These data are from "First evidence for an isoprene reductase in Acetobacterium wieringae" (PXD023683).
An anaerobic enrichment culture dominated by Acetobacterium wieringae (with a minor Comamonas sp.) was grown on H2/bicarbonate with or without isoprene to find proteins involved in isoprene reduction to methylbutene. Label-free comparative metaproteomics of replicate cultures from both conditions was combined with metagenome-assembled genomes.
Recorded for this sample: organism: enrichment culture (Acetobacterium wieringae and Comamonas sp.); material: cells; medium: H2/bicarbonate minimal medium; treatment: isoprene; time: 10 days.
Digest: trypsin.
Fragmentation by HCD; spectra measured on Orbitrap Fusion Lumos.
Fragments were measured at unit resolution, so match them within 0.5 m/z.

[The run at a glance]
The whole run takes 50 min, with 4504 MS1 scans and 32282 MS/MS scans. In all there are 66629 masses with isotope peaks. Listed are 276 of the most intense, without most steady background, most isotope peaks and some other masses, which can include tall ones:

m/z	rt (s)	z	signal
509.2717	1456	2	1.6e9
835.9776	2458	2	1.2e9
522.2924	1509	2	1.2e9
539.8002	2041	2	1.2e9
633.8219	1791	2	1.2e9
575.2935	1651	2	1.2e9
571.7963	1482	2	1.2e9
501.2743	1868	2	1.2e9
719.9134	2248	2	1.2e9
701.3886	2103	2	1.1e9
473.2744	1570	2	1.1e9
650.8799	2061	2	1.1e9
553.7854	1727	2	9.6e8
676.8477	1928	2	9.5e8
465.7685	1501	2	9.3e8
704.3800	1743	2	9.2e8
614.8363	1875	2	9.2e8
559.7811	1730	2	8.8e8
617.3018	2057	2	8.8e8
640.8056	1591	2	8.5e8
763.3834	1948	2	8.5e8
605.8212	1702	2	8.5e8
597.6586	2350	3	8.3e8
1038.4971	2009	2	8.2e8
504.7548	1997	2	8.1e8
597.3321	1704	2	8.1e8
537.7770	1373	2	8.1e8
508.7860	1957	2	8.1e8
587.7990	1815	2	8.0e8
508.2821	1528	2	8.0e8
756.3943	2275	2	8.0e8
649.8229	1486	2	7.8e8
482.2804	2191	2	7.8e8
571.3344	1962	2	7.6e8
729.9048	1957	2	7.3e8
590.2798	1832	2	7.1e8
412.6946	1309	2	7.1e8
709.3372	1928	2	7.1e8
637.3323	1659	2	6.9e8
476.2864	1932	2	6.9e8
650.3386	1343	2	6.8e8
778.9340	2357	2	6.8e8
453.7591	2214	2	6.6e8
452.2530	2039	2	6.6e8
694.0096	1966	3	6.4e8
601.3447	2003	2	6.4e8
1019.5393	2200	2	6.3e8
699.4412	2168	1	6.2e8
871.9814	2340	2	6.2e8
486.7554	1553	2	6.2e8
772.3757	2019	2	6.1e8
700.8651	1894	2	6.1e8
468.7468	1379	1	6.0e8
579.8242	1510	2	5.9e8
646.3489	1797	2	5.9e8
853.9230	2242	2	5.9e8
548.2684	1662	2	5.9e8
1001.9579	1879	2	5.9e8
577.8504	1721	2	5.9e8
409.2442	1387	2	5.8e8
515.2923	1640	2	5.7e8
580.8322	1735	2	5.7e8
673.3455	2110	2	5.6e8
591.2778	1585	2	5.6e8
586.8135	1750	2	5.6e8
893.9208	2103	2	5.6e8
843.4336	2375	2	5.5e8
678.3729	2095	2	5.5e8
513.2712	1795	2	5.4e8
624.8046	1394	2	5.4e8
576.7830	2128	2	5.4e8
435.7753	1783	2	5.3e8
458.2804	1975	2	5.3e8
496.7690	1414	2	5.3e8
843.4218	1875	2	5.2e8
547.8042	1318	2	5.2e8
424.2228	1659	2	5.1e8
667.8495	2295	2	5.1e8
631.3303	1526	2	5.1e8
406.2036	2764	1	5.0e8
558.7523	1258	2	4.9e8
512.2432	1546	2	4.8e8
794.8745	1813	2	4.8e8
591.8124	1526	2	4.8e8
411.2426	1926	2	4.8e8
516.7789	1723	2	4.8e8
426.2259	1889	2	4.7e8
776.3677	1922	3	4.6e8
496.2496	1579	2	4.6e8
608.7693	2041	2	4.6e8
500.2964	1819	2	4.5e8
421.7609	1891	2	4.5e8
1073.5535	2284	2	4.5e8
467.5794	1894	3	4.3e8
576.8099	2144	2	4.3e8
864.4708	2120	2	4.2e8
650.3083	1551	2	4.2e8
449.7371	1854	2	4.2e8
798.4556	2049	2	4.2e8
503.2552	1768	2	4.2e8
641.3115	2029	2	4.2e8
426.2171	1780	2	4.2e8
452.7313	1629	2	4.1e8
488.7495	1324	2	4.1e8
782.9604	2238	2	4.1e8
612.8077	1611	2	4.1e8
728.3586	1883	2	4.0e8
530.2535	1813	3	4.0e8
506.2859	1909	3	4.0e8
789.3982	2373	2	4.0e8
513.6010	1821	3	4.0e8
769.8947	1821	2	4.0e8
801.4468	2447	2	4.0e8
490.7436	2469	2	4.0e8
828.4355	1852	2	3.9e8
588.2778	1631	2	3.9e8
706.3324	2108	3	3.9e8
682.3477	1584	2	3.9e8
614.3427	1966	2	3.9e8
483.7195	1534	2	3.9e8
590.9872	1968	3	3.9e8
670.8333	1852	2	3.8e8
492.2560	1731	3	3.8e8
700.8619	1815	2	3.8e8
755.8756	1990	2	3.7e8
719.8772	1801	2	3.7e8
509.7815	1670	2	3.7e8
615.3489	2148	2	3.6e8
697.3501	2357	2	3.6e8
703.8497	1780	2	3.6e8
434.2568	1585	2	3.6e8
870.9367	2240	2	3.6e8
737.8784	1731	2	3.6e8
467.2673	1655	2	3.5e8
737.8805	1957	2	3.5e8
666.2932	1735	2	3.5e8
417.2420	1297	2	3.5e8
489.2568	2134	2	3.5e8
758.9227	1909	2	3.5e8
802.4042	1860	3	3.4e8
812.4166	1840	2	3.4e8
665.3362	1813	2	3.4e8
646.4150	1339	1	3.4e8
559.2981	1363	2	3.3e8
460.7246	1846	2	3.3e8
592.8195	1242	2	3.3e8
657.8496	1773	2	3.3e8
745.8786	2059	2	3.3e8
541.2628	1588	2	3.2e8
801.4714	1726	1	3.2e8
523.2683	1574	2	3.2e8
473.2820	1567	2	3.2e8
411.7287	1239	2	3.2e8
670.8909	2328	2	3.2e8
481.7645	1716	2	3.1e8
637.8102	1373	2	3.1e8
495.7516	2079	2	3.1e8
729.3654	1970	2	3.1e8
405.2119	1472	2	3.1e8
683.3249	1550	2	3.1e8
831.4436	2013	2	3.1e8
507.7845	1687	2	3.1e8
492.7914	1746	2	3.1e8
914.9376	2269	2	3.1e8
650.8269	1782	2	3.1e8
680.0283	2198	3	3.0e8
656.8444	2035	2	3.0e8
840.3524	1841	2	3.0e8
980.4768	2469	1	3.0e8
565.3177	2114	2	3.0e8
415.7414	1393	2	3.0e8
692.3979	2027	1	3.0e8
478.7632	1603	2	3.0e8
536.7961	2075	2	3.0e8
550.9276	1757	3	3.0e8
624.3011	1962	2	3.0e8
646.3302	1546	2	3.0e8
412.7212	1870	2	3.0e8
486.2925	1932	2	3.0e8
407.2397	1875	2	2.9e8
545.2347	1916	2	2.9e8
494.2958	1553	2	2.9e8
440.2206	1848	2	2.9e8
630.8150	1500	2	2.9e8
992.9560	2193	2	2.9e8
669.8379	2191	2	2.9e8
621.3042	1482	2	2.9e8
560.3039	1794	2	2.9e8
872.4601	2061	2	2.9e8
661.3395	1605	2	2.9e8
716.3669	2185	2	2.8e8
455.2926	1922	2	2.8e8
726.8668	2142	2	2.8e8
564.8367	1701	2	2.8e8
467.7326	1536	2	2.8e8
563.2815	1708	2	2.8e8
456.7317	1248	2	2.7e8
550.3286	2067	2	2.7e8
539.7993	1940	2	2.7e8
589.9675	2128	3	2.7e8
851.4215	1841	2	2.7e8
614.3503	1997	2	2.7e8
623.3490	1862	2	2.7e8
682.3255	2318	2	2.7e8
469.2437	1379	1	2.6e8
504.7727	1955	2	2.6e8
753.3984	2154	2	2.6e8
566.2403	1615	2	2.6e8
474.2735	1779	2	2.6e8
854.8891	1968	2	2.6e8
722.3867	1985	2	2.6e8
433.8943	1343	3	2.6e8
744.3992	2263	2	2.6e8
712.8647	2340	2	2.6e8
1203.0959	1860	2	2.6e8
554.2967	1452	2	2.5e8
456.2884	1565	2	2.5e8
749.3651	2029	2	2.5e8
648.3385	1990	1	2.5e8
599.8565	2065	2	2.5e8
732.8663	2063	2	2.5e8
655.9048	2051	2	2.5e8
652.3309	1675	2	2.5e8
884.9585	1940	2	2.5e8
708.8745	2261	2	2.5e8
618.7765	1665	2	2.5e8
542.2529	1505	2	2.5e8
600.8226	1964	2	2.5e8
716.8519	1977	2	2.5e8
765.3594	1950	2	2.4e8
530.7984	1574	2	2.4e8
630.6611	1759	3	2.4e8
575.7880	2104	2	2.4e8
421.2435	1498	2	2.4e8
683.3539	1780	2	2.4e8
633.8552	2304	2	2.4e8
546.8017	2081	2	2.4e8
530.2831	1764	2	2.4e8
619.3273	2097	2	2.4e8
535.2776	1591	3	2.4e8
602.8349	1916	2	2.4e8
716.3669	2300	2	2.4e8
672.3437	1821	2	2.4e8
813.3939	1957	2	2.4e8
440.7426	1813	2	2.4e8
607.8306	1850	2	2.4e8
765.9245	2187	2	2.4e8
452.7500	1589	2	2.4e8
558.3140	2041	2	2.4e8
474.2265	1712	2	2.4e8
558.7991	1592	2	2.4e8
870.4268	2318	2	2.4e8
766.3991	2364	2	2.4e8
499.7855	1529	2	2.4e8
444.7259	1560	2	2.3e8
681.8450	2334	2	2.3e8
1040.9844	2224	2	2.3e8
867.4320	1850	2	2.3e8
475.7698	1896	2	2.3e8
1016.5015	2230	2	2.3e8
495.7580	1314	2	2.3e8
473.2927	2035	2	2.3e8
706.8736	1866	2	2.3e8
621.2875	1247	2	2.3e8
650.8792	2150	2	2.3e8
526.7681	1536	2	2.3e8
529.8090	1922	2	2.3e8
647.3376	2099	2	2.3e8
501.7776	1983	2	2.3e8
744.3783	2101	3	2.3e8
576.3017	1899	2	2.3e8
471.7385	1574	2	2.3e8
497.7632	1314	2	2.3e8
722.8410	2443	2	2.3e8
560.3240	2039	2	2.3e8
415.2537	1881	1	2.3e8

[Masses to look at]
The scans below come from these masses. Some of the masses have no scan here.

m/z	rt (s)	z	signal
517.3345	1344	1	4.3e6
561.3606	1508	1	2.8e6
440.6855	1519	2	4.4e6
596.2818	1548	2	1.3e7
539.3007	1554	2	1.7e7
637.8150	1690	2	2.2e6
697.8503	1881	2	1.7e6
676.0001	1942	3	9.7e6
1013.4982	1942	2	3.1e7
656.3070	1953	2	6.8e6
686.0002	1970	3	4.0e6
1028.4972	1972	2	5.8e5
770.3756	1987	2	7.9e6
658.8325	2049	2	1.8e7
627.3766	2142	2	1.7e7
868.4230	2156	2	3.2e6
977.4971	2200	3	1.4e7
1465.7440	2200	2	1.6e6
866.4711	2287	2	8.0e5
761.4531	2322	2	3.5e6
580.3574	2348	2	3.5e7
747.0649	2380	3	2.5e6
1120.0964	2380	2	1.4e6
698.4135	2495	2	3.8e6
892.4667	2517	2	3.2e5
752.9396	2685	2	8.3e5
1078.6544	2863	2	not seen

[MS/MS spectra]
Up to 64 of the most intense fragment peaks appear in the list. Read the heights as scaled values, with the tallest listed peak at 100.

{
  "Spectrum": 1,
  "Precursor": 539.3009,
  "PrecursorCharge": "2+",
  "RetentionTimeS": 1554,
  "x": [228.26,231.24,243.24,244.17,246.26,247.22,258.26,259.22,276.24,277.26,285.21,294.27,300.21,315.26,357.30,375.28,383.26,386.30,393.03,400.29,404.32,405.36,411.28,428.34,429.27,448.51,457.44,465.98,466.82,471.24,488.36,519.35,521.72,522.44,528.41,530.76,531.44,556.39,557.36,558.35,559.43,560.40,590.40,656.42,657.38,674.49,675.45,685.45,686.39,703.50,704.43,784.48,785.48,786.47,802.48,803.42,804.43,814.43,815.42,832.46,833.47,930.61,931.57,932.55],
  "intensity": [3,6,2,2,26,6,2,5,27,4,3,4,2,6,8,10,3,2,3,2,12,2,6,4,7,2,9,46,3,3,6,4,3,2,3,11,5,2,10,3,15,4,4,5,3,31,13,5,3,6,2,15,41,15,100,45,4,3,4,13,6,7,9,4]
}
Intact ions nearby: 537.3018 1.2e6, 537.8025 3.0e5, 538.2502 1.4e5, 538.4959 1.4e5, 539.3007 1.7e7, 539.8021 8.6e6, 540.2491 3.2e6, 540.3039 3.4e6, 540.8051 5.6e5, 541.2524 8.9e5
Identified fragments: 228.26 y2-18 | 246.26 y2 | 258.26 b2-18 | 259.22 b2-17 | 276.24 b2 | 357.30 y3-18 | 375.28 y3 | 386.30 b3-18 | 404.32 b3 | 405.36 b3 M+1 | 465.98 y8^2 | 488.36 y4 | 519.35 b4 | 559.43 y5 | 560.40 y5 M+1 | 590.40 b5 | 656.42 y6-18 | 674.49 y6 | 675.45 y6 M+1 | 685.45 b6-18 | 703.50 b6 | 704.43 b6 M+1 | 784.48 y7-18 | 785.48 y7-17 | 786.47 y7-17 M+1 | 802.48 y7 | 803.42 y7 M+1 | 814.43 b7-18 | 815.42 b7-17 | 832.46 b7 | 833.47 b7 M+1 | 930.61 y8 | 931.57 b8 | 932.55 b8 M+1
Match: FKQDAIEVK
Reliability: 0.99

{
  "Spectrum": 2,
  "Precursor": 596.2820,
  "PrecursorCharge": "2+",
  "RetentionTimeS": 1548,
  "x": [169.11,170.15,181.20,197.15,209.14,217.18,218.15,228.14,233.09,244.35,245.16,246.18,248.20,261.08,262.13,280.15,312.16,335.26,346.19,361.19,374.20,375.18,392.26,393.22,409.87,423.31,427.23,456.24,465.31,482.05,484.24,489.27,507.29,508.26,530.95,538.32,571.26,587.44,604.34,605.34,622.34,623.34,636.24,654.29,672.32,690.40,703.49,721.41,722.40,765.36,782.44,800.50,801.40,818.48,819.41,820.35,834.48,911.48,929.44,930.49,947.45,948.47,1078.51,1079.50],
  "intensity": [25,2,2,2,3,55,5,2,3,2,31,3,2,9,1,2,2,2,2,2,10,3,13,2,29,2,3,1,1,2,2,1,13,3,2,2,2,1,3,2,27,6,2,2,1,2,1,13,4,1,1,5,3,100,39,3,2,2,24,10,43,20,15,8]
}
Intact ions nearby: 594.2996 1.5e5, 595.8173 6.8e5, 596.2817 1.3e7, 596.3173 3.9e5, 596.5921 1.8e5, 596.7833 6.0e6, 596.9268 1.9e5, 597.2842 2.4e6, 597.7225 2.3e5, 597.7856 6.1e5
Identified fragments: 217.18 a2 | 228.14 b2-17 | 245.16 b2 | 248.20 y2 | 335.26 y3 | 374.20 b3 | 392.26 y4 | 393.22 y4 M+1 | 409.87 y8^2 | 507.29 y5 | 508.26 y5 M+1 | 604.34 y6-18 | 622.34 y6 | 623.34 y6 M+1 | 721.41 y7 | 722.40 y7 M+1 | 818.48 y8 | 819.41 y8 M+1 | 929.44 y9-18 | 947.45 y9 | 948.47 y9 M+1 | 1078.51 y10 | 1079.50 y10 M+1
Match: IMEPVDDGSTK
Reliability: 0.99

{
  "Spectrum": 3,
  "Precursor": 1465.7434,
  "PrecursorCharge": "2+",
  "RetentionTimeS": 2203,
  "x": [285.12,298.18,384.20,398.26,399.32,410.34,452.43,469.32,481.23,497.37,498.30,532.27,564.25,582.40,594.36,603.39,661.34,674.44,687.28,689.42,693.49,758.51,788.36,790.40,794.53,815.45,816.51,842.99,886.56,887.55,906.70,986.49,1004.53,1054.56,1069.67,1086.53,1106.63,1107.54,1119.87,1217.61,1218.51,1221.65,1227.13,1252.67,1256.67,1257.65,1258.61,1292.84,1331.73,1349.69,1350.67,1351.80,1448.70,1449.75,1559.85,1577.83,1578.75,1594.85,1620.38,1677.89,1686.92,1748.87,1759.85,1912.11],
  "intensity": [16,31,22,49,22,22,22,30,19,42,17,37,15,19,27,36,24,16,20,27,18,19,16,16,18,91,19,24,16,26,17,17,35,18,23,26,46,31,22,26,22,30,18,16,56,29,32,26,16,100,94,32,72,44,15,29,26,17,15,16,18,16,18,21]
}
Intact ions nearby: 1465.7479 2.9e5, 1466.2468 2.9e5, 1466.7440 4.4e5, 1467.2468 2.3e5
Identified fragments: 398.26 a5 | 469.32 a6 | 497.37 b6 | 498.30 b6 M+1 | 532.27 y6 | 594.36 b7 | 603.39 y7 | 693.49 b8 | 794.53 b9 | 815.45 y9 | 816.51 y9 M+1 | 886.56 y10 | 1106.63 y12 | 1107.54 y12 M+1 | 1119.87 y23^2 | 1217.61 y25^2 | 1221.65 y13 | 1292.84 y14 | 1331.73 y15-18 | 1349.69 y15 | 1350.67 y15 M+1 | 1448.70 y16 | 1449.75 y16 M+1 | 1559.85 y17-18 | 1577.83 y17 | 1578.75 y17 M+1
Match: VIVGGAPVTPEYAVEVGADGYAPDAGSAAVK
Reliability: 0.99

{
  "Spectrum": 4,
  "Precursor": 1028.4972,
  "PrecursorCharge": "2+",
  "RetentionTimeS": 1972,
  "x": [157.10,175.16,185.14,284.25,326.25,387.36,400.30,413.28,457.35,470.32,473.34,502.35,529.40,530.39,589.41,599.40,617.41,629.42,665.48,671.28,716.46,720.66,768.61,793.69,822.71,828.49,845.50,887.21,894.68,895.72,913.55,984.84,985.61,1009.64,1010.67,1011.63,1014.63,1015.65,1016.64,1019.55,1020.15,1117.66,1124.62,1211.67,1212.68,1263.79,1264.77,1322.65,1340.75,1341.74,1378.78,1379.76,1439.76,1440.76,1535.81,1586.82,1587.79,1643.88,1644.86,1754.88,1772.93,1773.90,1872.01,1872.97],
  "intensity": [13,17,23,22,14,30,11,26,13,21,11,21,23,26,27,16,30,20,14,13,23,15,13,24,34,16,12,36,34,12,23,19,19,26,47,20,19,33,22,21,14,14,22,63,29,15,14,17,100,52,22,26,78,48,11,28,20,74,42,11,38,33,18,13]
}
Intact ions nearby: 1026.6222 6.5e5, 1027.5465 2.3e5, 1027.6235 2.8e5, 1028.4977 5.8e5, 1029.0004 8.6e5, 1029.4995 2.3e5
Identified fragments: 157.10 a2 or y1-18 | 175.16 y1 | 185.14 b2 | 284.25 b3 | 387.36 y3 | 413.28 b4 | 470.32 b5 | 502.35 y4 | 589.41 a6 | 599.40 b6-18 | 617.41 b6 | 665.48 y5 | 716.46 b7 | 720.66 y12^2 | 793.69 y6 | 822.71 y14^2 | 828.49 b8-17 | 845.50 b8 | 887.21 y15^2 | 894.68 y7 | 895.72 y7 M+1 | 1009.64 y8 | 1124.62 y9 | 1211.67 y10 | 1212.68 y10 M+1 | 1322.65 y11-18 | 1340.75 y11 | 1341.74 y11 M+1 | 1439.76 y12 | 1440.76 y12 M+1 | 1586.82 y13 | 1587.79 y13 M+1 | 1643.88 y14 | 1644.86 y14 M+1 | 1754.88 y15-18 | 1772.93 y15 | 1773.90 y15 M+1 | 1872.01 y16 | 1872.97 y16 M+1
Match: SPVEGFVESDDTKYDVIR
Reliability: 0.99

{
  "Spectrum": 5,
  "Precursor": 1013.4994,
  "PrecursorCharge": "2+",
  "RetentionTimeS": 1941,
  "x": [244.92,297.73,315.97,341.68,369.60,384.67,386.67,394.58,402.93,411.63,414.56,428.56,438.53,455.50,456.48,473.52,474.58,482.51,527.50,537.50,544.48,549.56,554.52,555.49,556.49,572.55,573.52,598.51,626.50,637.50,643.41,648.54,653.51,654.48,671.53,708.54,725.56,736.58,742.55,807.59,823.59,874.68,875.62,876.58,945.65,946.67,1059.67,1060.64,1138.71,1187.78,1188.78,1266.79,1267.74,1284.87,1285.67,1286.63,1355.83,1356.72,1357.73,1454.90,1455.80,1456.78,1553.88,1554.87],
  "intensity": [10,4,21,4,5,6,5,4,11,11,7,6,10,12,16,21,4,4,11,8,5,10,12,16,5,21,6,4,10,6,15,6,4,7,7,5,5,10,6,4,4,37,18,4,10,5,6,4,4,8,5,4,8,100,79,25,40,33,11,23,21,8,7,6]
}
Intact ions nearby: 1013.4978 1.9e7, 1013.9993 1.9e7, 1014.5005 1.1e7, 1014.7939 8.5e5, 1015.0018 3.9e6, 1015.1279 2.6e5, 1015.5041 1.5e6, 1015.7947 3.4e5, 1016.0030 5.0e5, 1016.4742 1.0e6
Identified fragments: 455.50 b5-18 | 456.48 b5-17 | 473.52 b5 | 474.58 b5 M+1 | 544.48 a6 | 549.56 y4 | 554.52 b6-18 | 555.49 b6-17 | 556.49 b6-17 M+1 | 572.55 b6 | 573.52 b6 M+1 | 648.54 y5 | 653.51 b7-18 | 654.48 b7-17 | 671.53 b7 | 725.56 b8-17 | 742.55 b8 | 874.68 y7 | 875.62 y7 M+1 | 945.65 y8 | 946.67 y8 M+1 | 1059.67 y9 | 1060.64 y9 M+1 | 1187.78 y11 | 1188.78 y11 M+1 | 1266.79 y12-18 | 1267.74 y12-17 | 1284.87 y12 | 1285.67 y12 M+1 | 1355.83 y13 | 1356.72 y13 M+1 | 1454.90 y14 | 1455.80 y14 M+1 | 1553.88 y15 | 1554.87 y15 M+1
Match: SANEAVVAPGANAPEVSWEK
Reliability: 0.99

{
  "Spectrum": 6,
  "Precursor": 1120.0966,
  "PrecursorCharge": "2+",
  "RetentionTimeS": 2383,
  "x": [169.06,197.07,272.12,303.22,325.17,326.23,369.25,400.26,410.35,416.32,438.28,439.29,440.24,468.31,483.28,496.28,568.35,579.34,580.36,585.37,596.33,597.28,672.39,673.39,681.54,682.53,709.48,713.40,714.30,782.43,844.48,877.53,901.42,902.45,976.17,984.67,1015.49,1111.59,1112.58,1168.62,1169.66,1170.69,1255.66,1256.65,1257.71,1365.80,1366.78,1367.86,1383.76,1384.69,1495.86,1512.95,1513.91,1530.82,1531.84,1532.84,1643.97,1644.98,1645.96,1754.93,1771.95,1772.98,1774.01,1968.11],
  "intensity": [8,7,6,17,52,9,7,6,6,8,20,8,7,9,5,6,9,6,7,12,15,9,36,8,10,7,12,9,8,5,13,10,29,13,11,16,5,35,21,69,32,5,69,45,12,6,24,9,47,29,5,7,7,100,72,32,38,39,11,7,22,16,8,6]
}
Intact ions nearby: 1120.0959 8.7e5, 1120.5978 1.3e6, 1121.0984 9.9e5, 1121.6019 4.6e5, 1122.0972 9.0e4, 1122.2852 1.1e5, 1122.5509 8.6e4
Identified fragments: 272.12 b3 | 303.22 y3 | 369.25 b4 | 416.32 y4 | 468.31 b5 | 568.35 a6 | 579.34 b6-17 | 596.33 b6 | 672.39 y6 | 673.39 y6 M+1 | 681.54 a7 | 709.48 b7 | 844.48 y8 | 877.53 y17-18^2 | 901.42 y9 | 902.45 y9 M+1 | 984.67 b9 or y19^2 | 1111.59 y11 | 1112.58 y11 M+1 | 1168.62 y12 | 1169.66 y12 M+1 | 1255.66 y13 | 1256.65 y13 M+1 | 1365.80 y14-18 | 1366.78 y14-17 | 1367.86 y14-17 M+1 | 1383.76 y14 | 1384.69 y14 M+1 | 1512.95 y15-18 | 1513.91 y15-17 | 1530.82 y15 | 1531.84 y15 M+1 | 1643.97 y16 | 1644.98 y16 M+1 | 1754.93 y17-17 | 1771.95 y17 | 1772.98 y17 M+1 | 1968.11 y19
Match: TGLPVQIFQSGPLGGDQQIGAR
Reliability: 0.99

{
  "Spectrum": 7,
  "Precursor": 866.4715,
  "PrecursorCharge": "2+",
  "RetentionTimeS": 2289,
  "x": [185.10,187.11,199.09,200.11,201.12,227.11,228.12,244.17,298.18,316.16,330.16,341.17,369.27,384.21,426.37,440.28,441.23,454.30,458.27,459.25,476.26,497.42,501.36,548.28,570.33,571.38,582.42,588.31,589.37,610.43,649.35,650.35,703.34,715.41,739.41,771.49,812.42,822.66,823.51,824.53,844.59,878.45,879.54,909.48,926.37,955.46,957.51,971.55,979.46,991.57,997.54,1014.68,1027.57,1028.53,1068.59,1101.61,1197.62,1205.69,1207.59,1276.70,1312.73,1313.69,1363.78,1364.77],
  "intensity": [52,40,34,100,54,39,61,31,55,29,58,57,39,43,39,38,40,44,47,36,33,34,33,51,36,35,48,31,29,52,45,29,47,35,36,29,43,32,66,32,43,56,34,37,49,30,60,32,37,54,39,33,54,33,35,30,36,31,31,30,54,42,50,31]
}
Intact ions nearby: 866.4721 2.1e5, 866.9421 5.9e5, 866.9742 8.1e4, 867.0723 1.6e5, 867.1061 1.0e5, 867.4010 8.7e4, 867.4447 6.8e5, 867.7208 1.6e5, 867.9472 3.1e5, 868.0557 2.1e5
Identified fragments: 185.10 b2 | 298.18 b3 | 369.27 b4 | 476.26 y4 | 589.37 y5 | 878.45 y8 | 879.54 y8 M+1 | 955.46 b10 | 991.57 y9 | 1205.69 y11 | 1276.70 y12 | 1363.78 y13 | 1364.77 y13 M+1
Match: ALLASADVLTTSLEAEK
Reliability: 0.99

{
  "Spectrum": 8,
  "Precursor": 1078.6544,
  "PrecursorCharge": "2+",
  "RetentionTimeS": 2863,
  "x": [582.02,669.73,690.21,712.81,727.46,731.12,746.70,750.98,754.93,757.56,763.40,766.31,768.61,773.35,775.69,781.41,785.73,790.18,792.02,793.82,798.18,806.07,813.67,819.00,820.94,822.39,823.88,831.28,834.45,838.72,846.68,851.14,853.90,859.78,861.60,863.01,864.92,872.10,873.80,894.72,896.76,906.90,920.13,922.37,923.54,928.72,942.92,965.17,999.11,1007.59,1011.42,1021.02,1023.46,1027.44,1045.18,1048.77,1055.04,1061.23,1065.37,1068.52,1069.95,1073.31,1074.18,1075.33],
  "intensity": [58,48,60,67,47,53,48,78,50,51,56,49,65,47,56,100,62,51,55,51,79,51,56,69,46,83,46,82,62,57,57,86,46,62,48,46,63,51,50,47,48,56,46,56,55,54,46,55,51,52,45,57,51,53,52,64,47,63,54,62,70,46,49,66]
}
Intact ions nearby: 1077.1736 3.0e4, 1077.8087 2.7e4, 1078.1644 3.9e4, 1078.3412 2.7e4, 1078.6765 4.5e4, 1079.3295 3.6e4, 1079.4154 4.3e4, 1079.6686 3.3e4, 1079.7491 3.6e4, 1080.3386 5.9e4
Identified fragments: none
Match: not identified

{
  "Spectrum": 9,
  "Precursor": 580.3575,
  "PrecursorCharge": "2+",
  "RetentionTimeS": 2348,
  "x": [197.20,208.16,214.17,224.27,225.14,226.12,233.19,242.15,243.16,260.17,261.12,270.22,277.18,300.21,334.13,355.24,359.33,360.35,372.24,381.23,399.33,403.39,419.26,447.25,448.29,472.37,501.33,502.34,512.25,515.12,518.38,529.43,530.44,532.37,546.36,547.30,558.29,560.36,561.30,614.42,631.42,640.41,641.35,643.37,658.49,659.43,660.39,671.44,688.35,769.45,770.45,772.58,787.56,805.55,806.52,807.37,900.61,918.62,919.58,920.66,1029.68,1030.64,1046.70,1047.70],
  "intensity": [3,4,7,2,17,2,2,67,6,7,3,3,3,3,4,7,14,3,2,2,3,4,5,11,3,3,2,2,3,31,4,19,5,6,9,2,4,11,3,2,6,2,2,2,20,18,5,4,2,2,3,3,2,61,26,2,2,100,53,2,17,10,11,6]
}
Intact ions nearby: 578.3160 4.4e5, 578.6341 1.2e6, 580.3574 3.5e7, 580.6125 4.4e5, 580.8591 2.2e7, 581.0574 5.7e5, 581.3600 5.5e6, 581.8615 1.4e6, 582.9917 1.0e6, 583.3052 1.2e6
Identified fragments: 214.17 a2 | 224.27 b2-18 | 225.14 b2-17 | 242.15 b2 | 260.17 y2 | 355.24 b3 | 359.33 y3 | 360.35 y3 M+1 | 403.39 y7^2 | 472.37 y4 | 515.12 y9-18^2 | 529.43 y5 | 530.44 y5 M+1 | 614.42 b5-17 | 631.42 b5 | 640.41 y6-18 | 641.35 y6-17 | 658.49 y6 | 671.44 b6-17 | 688.35 b6 | 787.56 y7-18 | 805.55 y7 | 806.52 y7 M+1 | 918.62 y8 | 919.58 y8 M+1 | 1029.68 y9-17 | 1030.64 y9-17 M+1 | 1046.70 y9 | 1047.70 y9 M+1
Match: IQIFEGIVLK
Reliability: 0.99

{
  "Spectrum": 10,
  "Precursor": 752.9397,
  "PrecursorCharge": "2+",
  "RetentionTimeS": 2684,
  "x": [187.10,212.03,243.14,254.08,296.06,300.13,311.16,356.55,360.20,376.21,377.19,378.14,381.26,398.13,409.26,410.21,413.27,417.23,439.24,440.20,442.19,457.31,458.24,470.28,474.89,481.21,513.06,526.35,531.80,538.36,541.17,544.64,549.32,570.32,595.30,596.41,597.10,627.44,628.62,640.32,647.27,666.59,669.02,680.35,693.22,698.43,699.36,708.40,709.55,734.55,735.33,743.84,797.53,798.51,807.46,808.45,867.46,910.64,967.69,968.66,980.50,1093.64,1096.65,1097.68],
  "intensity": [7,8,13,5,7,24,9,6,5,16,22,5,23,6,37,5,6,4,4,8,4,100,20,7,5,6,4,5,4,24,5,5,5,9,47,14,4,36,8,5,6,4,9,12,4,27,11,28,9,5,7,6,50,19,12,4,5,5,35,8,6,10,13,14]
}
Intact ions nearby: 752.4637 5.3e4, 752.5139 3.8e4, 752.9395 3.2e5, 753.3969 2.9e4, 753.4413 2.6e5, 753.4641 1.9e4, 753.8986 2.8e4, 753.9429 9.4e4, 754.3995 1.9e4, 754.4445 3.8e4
Identified fragments: 296.06 b3 | 360.20 y3 | 381.26 a4 | 409.26 b4 | 410.21 b4 M+1 | 439.24 y4-18 | 440.20 y4-17 | 457.31 y4 | 458.24 y4 M+1 | 538.36 b5 | 570.32 y5 | 595.30 b6 | 596.41 b6 M+1 | 627.44 y6 | 628.62 y6 M+1 | 698.43 y7 | 699.36 y7 M+1 | 708.40 b7 | 709.55 b7 M+1 | 797.53 y8 | 798.51 y8 M+1 | 807.46 b8 | 808.45 b8 M+1 | 910.64 y9 | 967.69 y10 | 968.66 y10 M+1 | 1096.65 y11
Match: (-17.03)-QAIIEGIVAGIPNVK
Reliability: 0.99

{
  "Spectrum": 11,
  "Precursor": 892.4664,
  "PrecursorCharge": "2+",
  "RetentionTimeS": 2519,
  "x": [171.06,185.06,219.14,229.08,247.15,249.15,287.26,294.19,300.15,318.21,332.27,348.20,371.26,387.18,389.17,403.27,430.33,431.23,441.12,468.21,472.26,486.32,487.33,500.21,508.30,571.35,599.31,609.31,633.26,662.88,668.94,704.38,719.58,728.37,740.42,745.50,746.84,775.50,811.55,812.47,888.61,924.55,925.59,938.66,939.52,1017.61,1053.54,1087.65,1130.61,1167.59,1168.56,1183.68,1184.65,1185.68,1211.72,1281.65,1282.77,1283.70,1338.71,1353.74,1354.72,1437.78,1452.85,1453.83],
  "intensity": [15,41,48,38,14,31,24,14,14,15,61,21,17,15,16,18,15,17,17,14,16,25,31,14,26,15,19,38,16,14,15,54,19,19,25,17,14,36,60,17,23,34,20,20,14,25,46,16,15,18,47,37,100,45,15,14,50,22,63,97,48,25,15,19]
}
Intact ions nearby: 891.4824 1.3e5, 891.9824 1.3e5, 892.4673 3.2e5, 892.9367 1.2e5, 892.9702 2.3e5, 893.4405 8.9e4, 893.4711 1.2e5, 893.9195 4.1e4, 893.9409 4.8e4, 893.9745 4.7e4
Identified fragments: 185.06 b2 | 294.19 y2 | 332.27 b3 | 389.17 y3-18 | 403.27 a4 | 431.23 b4 | 508.30 y4 | 599.31 b6-18 | 609.31 y5 | 740.42 y6 | 811.55 y7 | 812.47 y7 M+1 | 924.55 y8 | 925.59 y8 M+1 | 1053.54 y9 | 1167.59 y10 | 1282.77 y11 | 1283.70 y11 M+1 | 1353.74 y12 | 1354.72 y12 M+1 | 1452.85 y13
Match: IAFVADNEIAMTTLFK
Reliability: 0.99

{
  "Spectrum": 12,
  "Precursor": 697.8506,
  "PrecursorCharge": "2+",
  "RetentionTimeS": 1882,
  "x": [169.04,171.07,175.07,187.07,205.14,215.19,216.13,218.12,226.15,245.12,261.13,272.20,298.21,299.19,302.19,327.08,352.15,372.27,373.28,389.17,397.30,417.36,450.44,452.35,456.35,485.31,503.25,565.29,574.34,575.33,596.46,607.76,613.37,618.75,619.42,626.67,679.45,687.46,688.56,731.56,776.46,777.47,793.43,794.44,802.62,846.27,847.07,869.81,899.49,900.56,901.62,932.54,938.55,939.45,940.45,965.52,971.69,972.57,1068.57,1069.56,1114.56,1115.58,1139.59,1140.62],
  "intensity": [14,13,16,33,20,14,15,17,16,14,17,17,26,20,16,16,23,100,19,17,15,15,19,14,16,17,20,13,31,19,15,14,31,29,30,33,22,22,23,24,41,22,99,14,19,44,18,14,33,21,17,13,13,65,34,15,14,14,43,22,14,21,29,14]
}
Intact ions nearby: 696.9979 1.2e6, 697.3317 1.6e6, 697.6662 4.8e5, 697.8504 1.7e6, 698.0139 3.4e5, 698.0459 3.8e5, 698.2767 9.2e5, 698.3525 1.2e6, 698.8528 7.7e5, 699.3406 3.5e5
Identified fragments: 218.12 y2 | 327.08 b4 | 372.27 y4 | 373.28 y4 M+1 | 456.35 b5 | 485.31 y5 | 613.37 y6 | 776.46 y7 | 777.47 y7 M+1 | 939.45 y8 | 940.45 y8 M+1 | 1068.57 y9 | 1069.56 y9 M+1 | 1139.59 y10 | 1140.62 y10 M+1
Match: TGPAEYYQLPGAK
Reliability: 0.99

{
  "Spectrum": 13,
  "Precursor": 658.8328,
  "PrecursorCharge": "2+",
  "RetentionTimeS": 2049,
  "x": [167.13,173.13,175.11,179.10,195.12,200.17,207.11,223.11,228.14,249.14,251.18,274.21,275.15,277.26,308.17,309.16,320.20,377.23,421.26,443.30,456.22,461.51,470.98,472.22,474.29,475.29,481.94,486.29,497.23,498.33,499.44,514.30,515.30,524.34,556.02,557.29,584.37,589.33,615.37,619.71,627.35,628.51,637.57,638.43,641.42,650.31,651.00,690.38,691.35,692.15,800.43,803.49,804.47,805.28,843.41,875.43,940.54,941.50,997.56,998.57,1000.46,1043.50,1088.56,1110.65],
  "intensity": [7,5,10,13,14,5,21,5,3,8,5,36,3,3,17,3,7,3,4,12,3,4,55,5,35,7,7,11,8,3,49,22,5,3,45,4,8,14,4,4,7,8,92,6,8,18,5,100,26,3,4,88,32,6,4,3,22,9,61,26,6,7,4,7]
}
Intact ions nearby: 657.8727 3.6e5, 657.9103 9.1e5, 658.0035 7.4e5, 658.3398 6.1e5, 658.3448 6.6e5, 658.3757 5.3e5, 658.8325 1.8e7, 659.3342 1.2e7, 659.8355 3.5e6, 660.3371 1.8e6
Identified fragments: none
Match: no peptide assigned

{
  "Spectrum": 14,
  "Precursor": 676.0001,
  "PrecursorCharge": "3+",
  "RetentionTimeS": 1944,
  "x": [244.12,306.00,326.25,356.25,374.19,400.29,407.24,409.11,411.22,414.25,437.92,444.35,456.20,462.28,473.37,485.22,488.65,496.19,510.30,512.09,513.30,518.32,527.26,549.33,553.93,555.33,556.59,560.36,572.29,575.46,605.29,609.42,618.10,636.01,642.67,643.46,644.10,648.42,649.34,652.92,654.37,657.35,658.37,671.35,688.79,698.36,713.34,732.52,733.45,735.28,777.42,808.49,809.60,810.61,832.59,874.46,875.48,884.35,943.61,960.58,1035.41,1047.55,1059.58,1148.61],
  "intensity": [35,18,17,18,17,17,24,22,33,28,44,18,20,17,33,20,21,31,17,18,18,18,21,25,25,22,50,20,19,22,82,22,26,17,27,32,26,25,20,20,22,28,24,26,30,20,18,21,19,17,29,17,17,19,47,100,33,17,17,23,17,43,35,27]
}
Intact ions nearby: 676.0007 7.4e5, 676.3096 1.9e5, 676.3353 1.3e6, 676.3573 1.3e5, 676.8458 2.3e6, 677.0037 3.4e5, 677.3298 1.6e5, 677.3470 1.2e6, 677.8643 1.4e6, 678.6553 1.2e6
Same neutral mass as scan 5, in a different charge state and at about the same time. Shared peaks include that scan's b6, b7, y4, y5, y7 and y9.
Identified fragments: 374.19 a4 | 437.92 y7^2 | 456.20 b5-17 | 462.28 y3 | 473.37 b5 or y8^2 | 549.33 y4 | 555.33 b6-17 | 572.29 b6 | 648.42 y5 | 654.37 b7-17 | 671.35 b7 | 777.42 y6 | 874.46 y7 | 875.48 y7 M+1 | 1059.58 y9
Match: SANEAVVAPGANAPEVSWEK
Reliability: 0.99

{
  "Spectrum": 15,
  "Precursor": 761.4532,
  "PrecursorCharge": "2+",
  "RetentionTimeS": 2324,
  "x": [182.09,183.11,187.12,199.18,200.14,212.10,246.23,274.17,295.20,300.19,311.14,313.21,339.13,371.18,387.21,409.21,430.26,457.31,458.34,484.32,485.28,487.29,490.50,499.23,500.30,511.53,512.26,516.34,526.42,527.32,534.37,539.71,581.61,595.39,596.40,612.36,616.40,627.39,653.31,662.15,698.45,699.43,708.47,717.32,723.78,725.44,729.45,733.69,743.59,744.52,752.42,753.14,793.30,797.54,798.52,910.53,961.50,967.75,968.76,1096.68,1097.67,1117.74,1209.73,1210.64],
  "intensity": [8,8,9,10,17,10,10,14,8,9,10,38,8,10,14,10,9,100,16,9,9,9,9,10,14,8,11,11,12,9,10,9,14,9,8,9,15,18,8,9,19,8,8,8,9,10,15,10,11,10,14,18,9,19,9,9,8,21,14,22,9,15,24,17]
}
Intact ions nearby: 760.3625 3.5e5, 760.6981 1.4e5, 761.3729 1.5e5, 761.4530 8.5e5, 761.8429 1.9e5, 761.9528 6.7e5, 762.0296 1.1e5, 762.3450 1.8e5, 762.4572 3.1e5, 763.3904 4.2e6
Compared with scan 10, this peptide measures about 17.03 Da heavier. Recurring here: that scan's y4, y6, y7, y8, y9, y10 and y11. Moved by the same mass: that scan's b3 to 313.21, b6 to 612.36, b7 to 725.44.
Identified fragments: 182.09 b2-18 | 200.14 b2 | 246.23 y2 | 295.20 b3-18 | 313.21 b3 | 409.21 b4-17 | 457.31 y4 | 458.34 y4 M+1 | 484.32 y10^2 | 595.39 b6-17 | 612.36 b6 | 627.39 y6 | 662.15 y13^2 | 698.45 y7 | 699.43 y7 M+1 | 708.47 b7-17 | 725.44 b7 | 752.42 precursor-18^2 | 797.54 y8 | 798.52 y8 M+1 | 910.53 y9 | 967.75 y10 | 968.76 y10 M+1 | 1096.68 y11 | 1097.67 y11 M+1 | 1209.73 y12 | 1210.64 y12 M+1
Match: QAIIEGIVAGIPNVK
Reliability: 0.99

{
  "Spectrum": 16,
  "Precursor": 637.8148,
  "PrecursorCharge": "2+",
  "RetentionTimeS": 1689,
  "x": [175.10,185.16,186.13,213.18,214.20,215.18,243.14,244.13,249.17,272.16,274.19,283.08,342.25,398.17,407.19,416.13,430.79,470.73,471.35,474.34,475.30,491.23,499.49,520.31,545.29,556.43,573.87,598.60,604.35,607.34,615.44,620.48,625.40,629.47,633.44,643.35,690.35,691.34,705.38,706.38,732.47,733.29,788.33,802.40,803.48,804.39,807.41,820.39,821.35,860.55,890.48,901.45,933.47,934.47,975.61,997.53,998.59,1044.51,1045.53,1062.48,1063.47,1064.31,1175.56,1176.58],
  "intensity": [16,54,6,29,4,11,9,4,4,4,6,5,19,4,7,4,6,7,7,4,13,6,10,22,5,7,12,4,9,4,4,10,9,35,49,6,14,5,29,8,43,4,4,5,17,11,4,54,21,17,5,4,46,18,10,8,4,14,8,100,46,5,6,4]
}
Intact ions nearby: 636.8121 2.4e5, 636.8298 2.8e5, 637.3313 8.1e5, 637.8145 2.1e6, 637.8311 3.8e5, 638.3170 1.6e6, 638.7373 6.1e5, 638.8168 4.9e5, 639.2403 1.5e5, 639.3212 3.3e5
Identified fragments: 175.10 y1 | 185.16 a2 | 213.18 b2 | 272.16 y2-18 | 342.25 b3 | 475.30 y4 | 604.35 y5 | 705.38 y6 | 706.38 y6 M+1 | 802.40 y7-18 | 820.39 y7 | 821.35 y7 M+1 | 933.47 y8 | 934.47 y8 M+1 | 1044.51 y9-18 | 1062.48 y9 | 1063.47 y9 M+1 | 1175.56 y10 | 1176.58 y10 M+1
Match: VIEIDTENADR
Reliability: 0.99

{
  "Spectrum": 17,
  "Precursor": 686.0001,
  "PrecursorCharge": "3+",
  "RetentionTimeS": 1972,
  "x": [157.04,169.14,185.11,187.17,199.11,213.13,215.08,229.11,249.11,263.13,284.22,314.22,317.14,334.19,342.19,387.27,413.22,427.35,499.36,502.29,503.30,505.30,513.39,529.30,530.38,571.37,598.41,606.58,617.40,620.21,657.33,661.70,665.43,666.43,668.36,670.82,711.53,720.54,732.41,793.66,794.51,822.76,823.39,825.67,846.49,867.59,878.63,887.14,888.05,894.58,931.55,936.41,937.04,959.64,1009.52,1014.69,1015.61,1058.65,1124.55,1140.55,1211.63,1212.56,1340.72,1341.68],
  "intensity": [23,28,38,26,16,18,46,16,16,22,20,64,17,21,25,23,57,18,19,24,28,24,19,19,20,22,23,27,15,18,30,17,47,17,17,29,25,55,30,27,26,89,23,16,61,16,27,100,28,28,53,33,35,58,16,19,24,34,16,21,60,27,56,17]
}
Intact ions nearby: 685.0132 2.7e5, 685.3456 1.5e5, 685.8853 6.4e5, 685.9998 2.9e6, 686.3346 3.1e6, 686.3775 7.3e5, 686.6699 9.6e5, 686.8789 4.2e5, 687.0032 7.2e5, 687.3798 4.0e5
The same neutral mass as scan 4, at another charge and at about the same time. Recurring here: scan 4's y7, y8, y9, y10, y11, y12^2, y14^2 and y15^2.
Identified fragments: 185.11 b2 | 284.22 b3 | 387.27 y3 | 413.22 b4 | 502.29 y4 | 505.30 y8^2 | 606.58 y10^2 | 617.40 b6 | 657.33 y17^3 | 665.43 y5 | 666.43 y5 M+1 | 670.82 y11^2 | 711.53 y12-18^2 | 720.54 y12^2 | 822.76 y14^2 | 887.14 y15^2 | 894.58 y7 | 936.41 y16^2 | 1009.52 y8 | 1124.55 y9 | 1211.63 y10 | 1212.56 y10 M+1 | 1340.72 y11 | 1341.68 y11 M+1
Match: SPVEGFVESDDTKYDVIR
Reliability: 0.99

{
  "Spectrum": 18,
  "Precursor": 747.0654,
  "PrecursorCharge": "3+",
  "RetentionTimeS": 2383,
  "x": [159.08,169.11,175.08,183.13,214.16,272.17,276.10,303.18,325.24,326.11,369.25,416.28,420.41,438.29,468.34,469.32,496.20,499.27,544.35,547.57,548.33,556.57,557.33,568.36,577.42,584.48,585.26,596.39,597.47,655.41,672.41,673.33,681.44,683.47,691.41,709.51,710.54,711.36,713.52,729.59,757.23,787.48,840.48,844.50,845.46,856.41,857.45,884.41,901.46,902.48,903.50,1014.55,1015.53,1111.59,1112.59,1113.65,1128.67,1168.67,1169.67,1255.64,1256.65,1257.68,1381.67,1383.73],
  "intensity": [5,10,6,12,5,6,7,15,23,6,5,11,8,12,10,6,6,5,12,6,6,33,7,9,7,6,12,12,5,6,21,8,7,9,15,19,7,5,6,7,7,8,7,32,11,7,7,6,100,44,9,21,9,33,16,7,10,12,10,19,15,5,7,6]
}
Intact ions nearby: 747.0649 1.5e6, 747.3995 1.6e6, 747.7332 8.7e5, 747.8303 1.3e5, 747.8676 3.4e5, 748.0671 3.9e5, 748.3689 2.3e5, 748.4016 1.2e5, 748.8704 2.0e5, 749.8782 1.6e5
Same neutral mass as scan 6, at another charge and at about the same time. The peaks in common include scan 6's y4, y6, y8, y9, y11, y12, y13 and y14.
Identified fragments: 159.08 b2 | 175.08 y1 | 272.17 b3 | 303.18 y3 | 369.25 b4 | 416.28 y4 | 468.34 b5 | 544.35 y5 | 556.57 y11^2 | 568.36 a6 | 585.26 y12^2 | 596.39 b6 | 597.47 b6 M+1 | 655.41 y6-17 | 672.41 y6 | 673.33 y6 M+1 | 681.44 a7 | 683.47 y14-18^2 | 691.41 b7-18 | 709.51 b7 | 710.54 b7 M+1 | 787.48 y7 | 844.50 y8 | 845.46 y8 M+1 | 856.41 b8 | 884.41 y9-17 | 901.46 y9 | 902.48 y9 M+1 | 1014.55 y10 | 1015.53 y10 M+1 | 1111.59 y11 | 1112.59 y11 M+1 | 1128.67 b11 | 1168.67 y12 | 1169.67 y12 M+1 | 1255.64 y13 | 1256.65 y13 M+1 | 1383.73 y14
Match: TGLPVQIFQSGPLGGDQQIGAR
Reliability: 0.99

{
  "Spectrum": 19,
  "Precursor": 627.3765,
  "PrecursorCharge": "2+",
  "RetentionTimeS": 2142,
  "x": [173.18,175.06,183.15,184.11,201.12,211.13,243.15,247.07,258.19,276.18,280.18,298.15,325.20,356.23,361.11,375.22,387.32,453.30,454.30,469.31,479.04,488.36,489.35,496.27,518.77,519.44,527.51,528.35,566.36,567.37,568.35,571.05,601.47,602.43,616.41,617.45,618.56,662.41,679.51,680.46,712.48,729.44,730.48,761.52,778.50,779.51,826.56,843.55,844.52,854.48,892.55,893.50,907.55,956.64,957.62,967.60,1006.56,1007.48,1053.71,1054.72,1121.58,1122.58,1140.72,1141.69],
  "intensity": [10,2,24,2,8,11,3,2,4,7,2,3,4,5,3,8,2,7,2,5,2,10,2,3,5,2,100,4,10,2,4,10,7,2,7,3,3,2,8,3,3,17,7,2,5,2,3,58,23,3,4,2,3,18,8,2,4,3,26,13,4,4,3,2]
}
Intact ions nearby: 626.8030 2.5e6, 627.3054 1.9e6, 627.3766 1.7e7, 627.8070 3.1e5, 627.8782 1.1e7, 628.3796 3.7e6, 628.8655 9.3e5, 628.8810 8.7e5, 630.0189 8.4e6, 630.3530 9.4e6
Identified fragments: 173.18 a2 | 183.15 b2-18 | 201.12 b2 | 258.19 y2-18 | 276.18 y2 | 280.18 b3-18 | 298.15 b3 | 375.22 y3 | 488.36 y4 | 489.35 y4 M+1 | 527.51 y9^2 | 571.05 y10^2 | 601.47 y5 | 602.43 y5 M+1 | 618.56 precursor-18^2 | 712.48 y6-17 | 729.44 y6 | 730.48 y6 M+1 | 826.56 y7-17 | 843.55 y7 | 844.52 y7 M+1 | 956.64 y8 | 957.62 y8 M+1 | 1053.71 y9 | 1054.72 y9 M+1 | 1140.72 y10 | 1141.69 y10 M+1
Match: LSPINQILVEK
Reliability: 0.99

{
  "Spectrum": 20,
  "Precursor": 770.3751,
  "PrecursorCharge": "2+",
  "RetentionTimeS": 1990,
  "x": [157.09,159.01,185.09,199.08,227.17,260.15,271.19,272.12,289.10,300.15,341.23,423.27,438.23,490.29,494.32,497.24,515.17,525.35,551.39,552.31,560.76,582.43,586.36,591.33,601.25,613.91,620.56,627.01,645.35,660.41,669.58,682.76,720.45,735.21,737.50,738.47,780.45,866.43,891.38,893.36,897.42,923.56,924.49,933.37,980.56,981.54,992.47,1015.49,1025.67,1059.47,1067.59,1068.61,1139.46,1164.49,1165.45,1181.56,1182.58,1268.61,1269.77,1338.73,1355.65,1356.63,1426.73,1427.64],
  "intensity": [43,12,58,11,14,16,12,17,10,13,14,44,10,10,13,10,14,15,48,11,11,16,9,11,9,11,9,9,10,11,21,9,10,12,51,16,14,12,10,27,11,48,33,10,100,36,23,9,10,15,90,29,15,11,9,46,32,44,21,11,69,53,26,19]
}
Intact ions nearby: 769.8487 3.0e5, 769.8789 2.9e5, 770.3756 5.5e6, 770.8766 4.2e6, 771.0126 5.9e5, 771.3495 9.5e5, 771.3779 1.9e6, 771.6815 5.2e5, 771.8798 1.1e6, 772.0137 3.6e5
Identified fragments: 157.09 a2 | 159.01 imm(W) | 185.09 b2 | 260.15 y2 | 272.12 b3 | 341.23 b4-18 | 423.27 y3 | 494.32 y4 | 551.39 y5 | 552.31 y5 M+1 | 582.43 y11-18^2 | 591.33 y11^2 | 720.45 y6-17 | 737.50 y6 | 738.47 y6 M+1 | 866.43 y7 | 923.56 y8 | 924.49 y8 M+1 | 980.56 y9 | 981.54 y9 M+1 | 1067.59 y10 | 1068.61 y10 M+1 | 1181.56 y11 | 1182.58 y11 M+1 | 1268.61 y12 | 1269.77 y12 M+1 | 1355.65 y13 | 1356.63 y13 M+1 | 1426.73 y14 | 1427.64 y14 M+1
Match: IASSNSGGEWGAYLK
Reliability: 0.99

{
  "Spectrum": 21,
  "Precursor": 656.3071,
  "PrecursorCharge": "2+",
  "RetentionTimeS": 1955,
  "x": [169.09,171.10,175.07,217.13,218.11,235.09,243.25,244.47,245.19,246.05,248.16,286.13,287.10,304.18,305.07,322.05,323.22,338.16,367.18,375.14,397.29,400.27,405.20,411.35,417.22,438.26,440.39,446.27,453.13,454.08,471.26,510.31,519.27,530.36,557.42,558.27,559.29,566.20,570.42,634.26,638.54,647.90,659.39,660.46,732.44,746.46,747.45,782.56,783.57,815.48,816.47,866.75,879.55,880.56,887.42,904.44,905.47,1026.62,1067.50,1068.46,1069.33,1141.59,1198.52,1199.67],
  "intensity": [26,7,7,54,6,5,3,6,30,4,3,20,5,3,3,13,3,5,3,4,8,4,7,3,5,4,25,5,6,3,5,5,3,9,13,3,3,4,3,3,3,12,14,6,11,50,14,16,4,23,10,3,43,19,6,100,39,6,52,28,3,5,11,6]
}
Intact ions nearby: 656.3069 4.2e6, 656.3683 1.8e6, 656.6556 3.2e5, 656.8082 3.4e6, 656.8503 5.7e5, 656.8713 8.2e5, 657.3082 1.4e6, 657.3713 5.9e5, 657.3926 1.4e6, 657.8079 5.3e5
Identified fragments: none
Match: no peptide assigned

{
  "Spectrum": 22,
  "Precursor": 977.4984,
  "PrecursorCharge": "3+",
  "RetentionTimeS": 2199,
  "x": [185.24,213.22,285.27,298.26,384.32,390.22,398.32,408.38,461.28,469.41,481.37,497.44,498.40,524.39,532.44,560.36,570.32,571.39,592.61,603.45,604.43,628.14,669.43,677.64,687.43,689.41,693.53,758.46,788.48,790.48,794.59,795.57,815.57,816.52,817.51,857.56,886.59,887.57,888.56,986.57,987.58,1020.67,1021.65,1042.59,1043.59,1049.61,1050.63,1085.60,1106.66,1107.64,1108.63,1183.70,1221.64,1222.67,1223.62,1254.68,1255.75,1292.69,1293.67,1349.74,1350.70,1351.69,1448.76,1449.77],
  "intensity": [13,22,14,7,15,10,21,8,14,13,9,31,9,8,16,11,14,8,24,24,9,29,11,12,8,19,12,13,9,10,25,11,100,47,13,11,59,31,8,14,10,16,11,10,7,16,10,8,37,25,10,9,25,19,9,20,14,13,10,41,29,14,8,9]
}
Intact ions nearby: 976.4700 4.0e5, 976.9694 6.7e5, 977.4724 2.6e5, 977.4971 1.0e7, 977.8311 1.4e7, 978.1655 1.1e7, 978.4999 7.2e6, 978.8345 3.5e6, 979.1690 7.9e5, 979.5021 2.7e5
Same neutral mass as scan 3, at another charge and at about the same time. Shared peaks include that scan's y7, y9, y10, y12, y13, y14, y15 and y16.
Identified fragments: 185.24 a2 | 213.22 b2 | 469.41 a6 | 497.44 b6 | 498.40 b6 M+1 | 532.44 y6 | 592.61 b12^2 | 603.45 y7 | 604.43 y7 M+1 | 677.64 b14^2 | 693.53 b8 | 794.59 b9 | 795.57 b9 M+1 | 815.57 y9 | 816.52 y9 M+1 | 886.59 y10 | 887.57 y10 M+1 | 1020.67 b11 or y21^2 | 1049.61 y11 | 1050.63 y11 M+1 | 1106.66 y12 | 1107.64 y12 M+1 | 1183.70 b12 | 1221.64 y13 | 1222.67 y13 M+1 | 1254.68 b13 | 1255.75 b13 M+1 | 1292.69 y14 | 1293.67 y14 M+1 | 1349.74 y15 | 1350.70 y15 M+1 | 1448.76 y16 | 1449.77 y16 M+1
Match: VIVGGAPVTPEYAVEVGADGYAPDAGSAAVK
Reliability: 0.99

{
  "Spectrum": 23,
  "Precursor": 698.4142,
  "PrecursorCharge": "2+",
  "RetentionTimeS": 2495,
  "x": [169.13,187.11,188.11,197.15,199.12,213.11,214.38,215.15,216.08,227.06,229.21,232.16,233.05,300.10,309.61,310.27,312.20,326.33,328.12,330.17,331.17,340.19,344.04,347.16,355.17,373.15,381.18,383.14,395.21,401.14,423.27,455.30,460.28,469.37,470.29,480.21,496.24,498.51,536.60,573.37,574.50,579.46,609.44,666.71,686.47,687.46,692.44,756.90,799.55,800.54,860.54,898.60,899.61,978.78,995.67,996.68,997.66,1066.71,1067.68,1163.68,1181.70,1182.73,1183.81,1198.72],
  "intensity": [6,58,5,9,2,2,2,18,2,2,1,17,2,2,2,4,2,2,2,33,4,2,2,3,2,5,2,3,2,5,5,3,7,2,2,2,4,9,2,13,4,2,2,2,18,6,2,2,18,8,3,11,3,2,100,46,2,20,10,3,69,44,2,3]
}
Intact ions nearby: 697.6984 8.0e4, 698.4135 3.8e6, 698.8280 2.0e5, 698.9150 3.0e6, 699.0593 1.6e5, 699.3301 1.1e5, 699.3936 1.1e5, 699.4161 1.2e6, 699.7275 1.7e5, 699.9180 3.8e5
Identified fragments: 187.11 a2 | 197.15 b2-18 | 215.15 b2 | 232.16 y2 | 312.20 b3-18 | 330.17 b3 | 347.16 y3 | 373.15 a4 | 383.14 b4-18 | 401.14 b4 | 460.28 y4 | 498.51 y9^2 | 573.37 y5 | 574.50 y5 M+1 | 579.46 b6-18 | 686.47 y6 | 687.46 y6 M+1 | 692.44 b7-18 | 799.55 y7 | 800.54 y7 M+1 | 898.60 y8 | 899.61 y8 M+1 | 995.67 y9 | 996.68 y9 M+1 | 1066.71 y10 | 1067.68 y10 M+1 | 1163.68 y11-18 | 1181.70 y11 | 1182.73 y11 M+1
Match: TIDAPVILIIDGR
Reliability: 0.99

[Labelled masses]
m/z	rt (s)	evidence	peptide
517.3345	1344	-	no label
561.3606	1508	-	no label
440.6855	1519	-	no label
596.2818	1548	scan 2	IMEPVDDGSTK
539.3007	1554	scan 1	FKQDAIEVK
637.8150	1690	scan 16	VIEIDTENADR
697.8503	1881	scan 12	TGPAEYYQLPGAK
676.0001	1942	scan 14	SANEAVVAPGANAPEVSWEK
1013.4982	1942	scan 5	SANEAVVAPGANAPEVSWEK
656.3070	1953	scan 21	no label
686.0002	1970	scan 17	SPVEGFVESDDTKYDVIR
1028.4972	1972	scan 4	SPVEGFVESDDTKYDVIR
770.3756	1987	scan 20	IASSNSGGEWGAYLK
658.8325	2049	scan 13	no label
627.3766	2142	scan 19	LSPINQILVEK
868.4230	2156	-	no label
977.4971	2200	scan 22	VIVGGAPVTPEYAVEVGADGYAPDAGSAAVK
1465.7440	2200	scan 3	VIVGGAPVTPEYAVEVGADGYAPDAGSAAVK
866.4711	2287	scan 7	ALLASADVLTTSLEAEK
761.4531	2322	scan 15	QAIIEGIVAGIPNVK
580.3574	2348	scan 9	IQIFEGIVLK
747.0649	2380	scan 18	TGLPVQIFQSGPLGGDQQIGAR
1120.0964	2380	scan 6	TGLPVQIFQSGPLGGDQQIGAR
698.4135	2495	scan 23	TIDAPVILIIDGR
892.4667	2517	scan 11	IAFVADNEIAMTTLFK
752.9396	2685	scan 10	(-17.03)-QAIIEGIVAGIPNVK
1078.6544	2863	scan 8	no label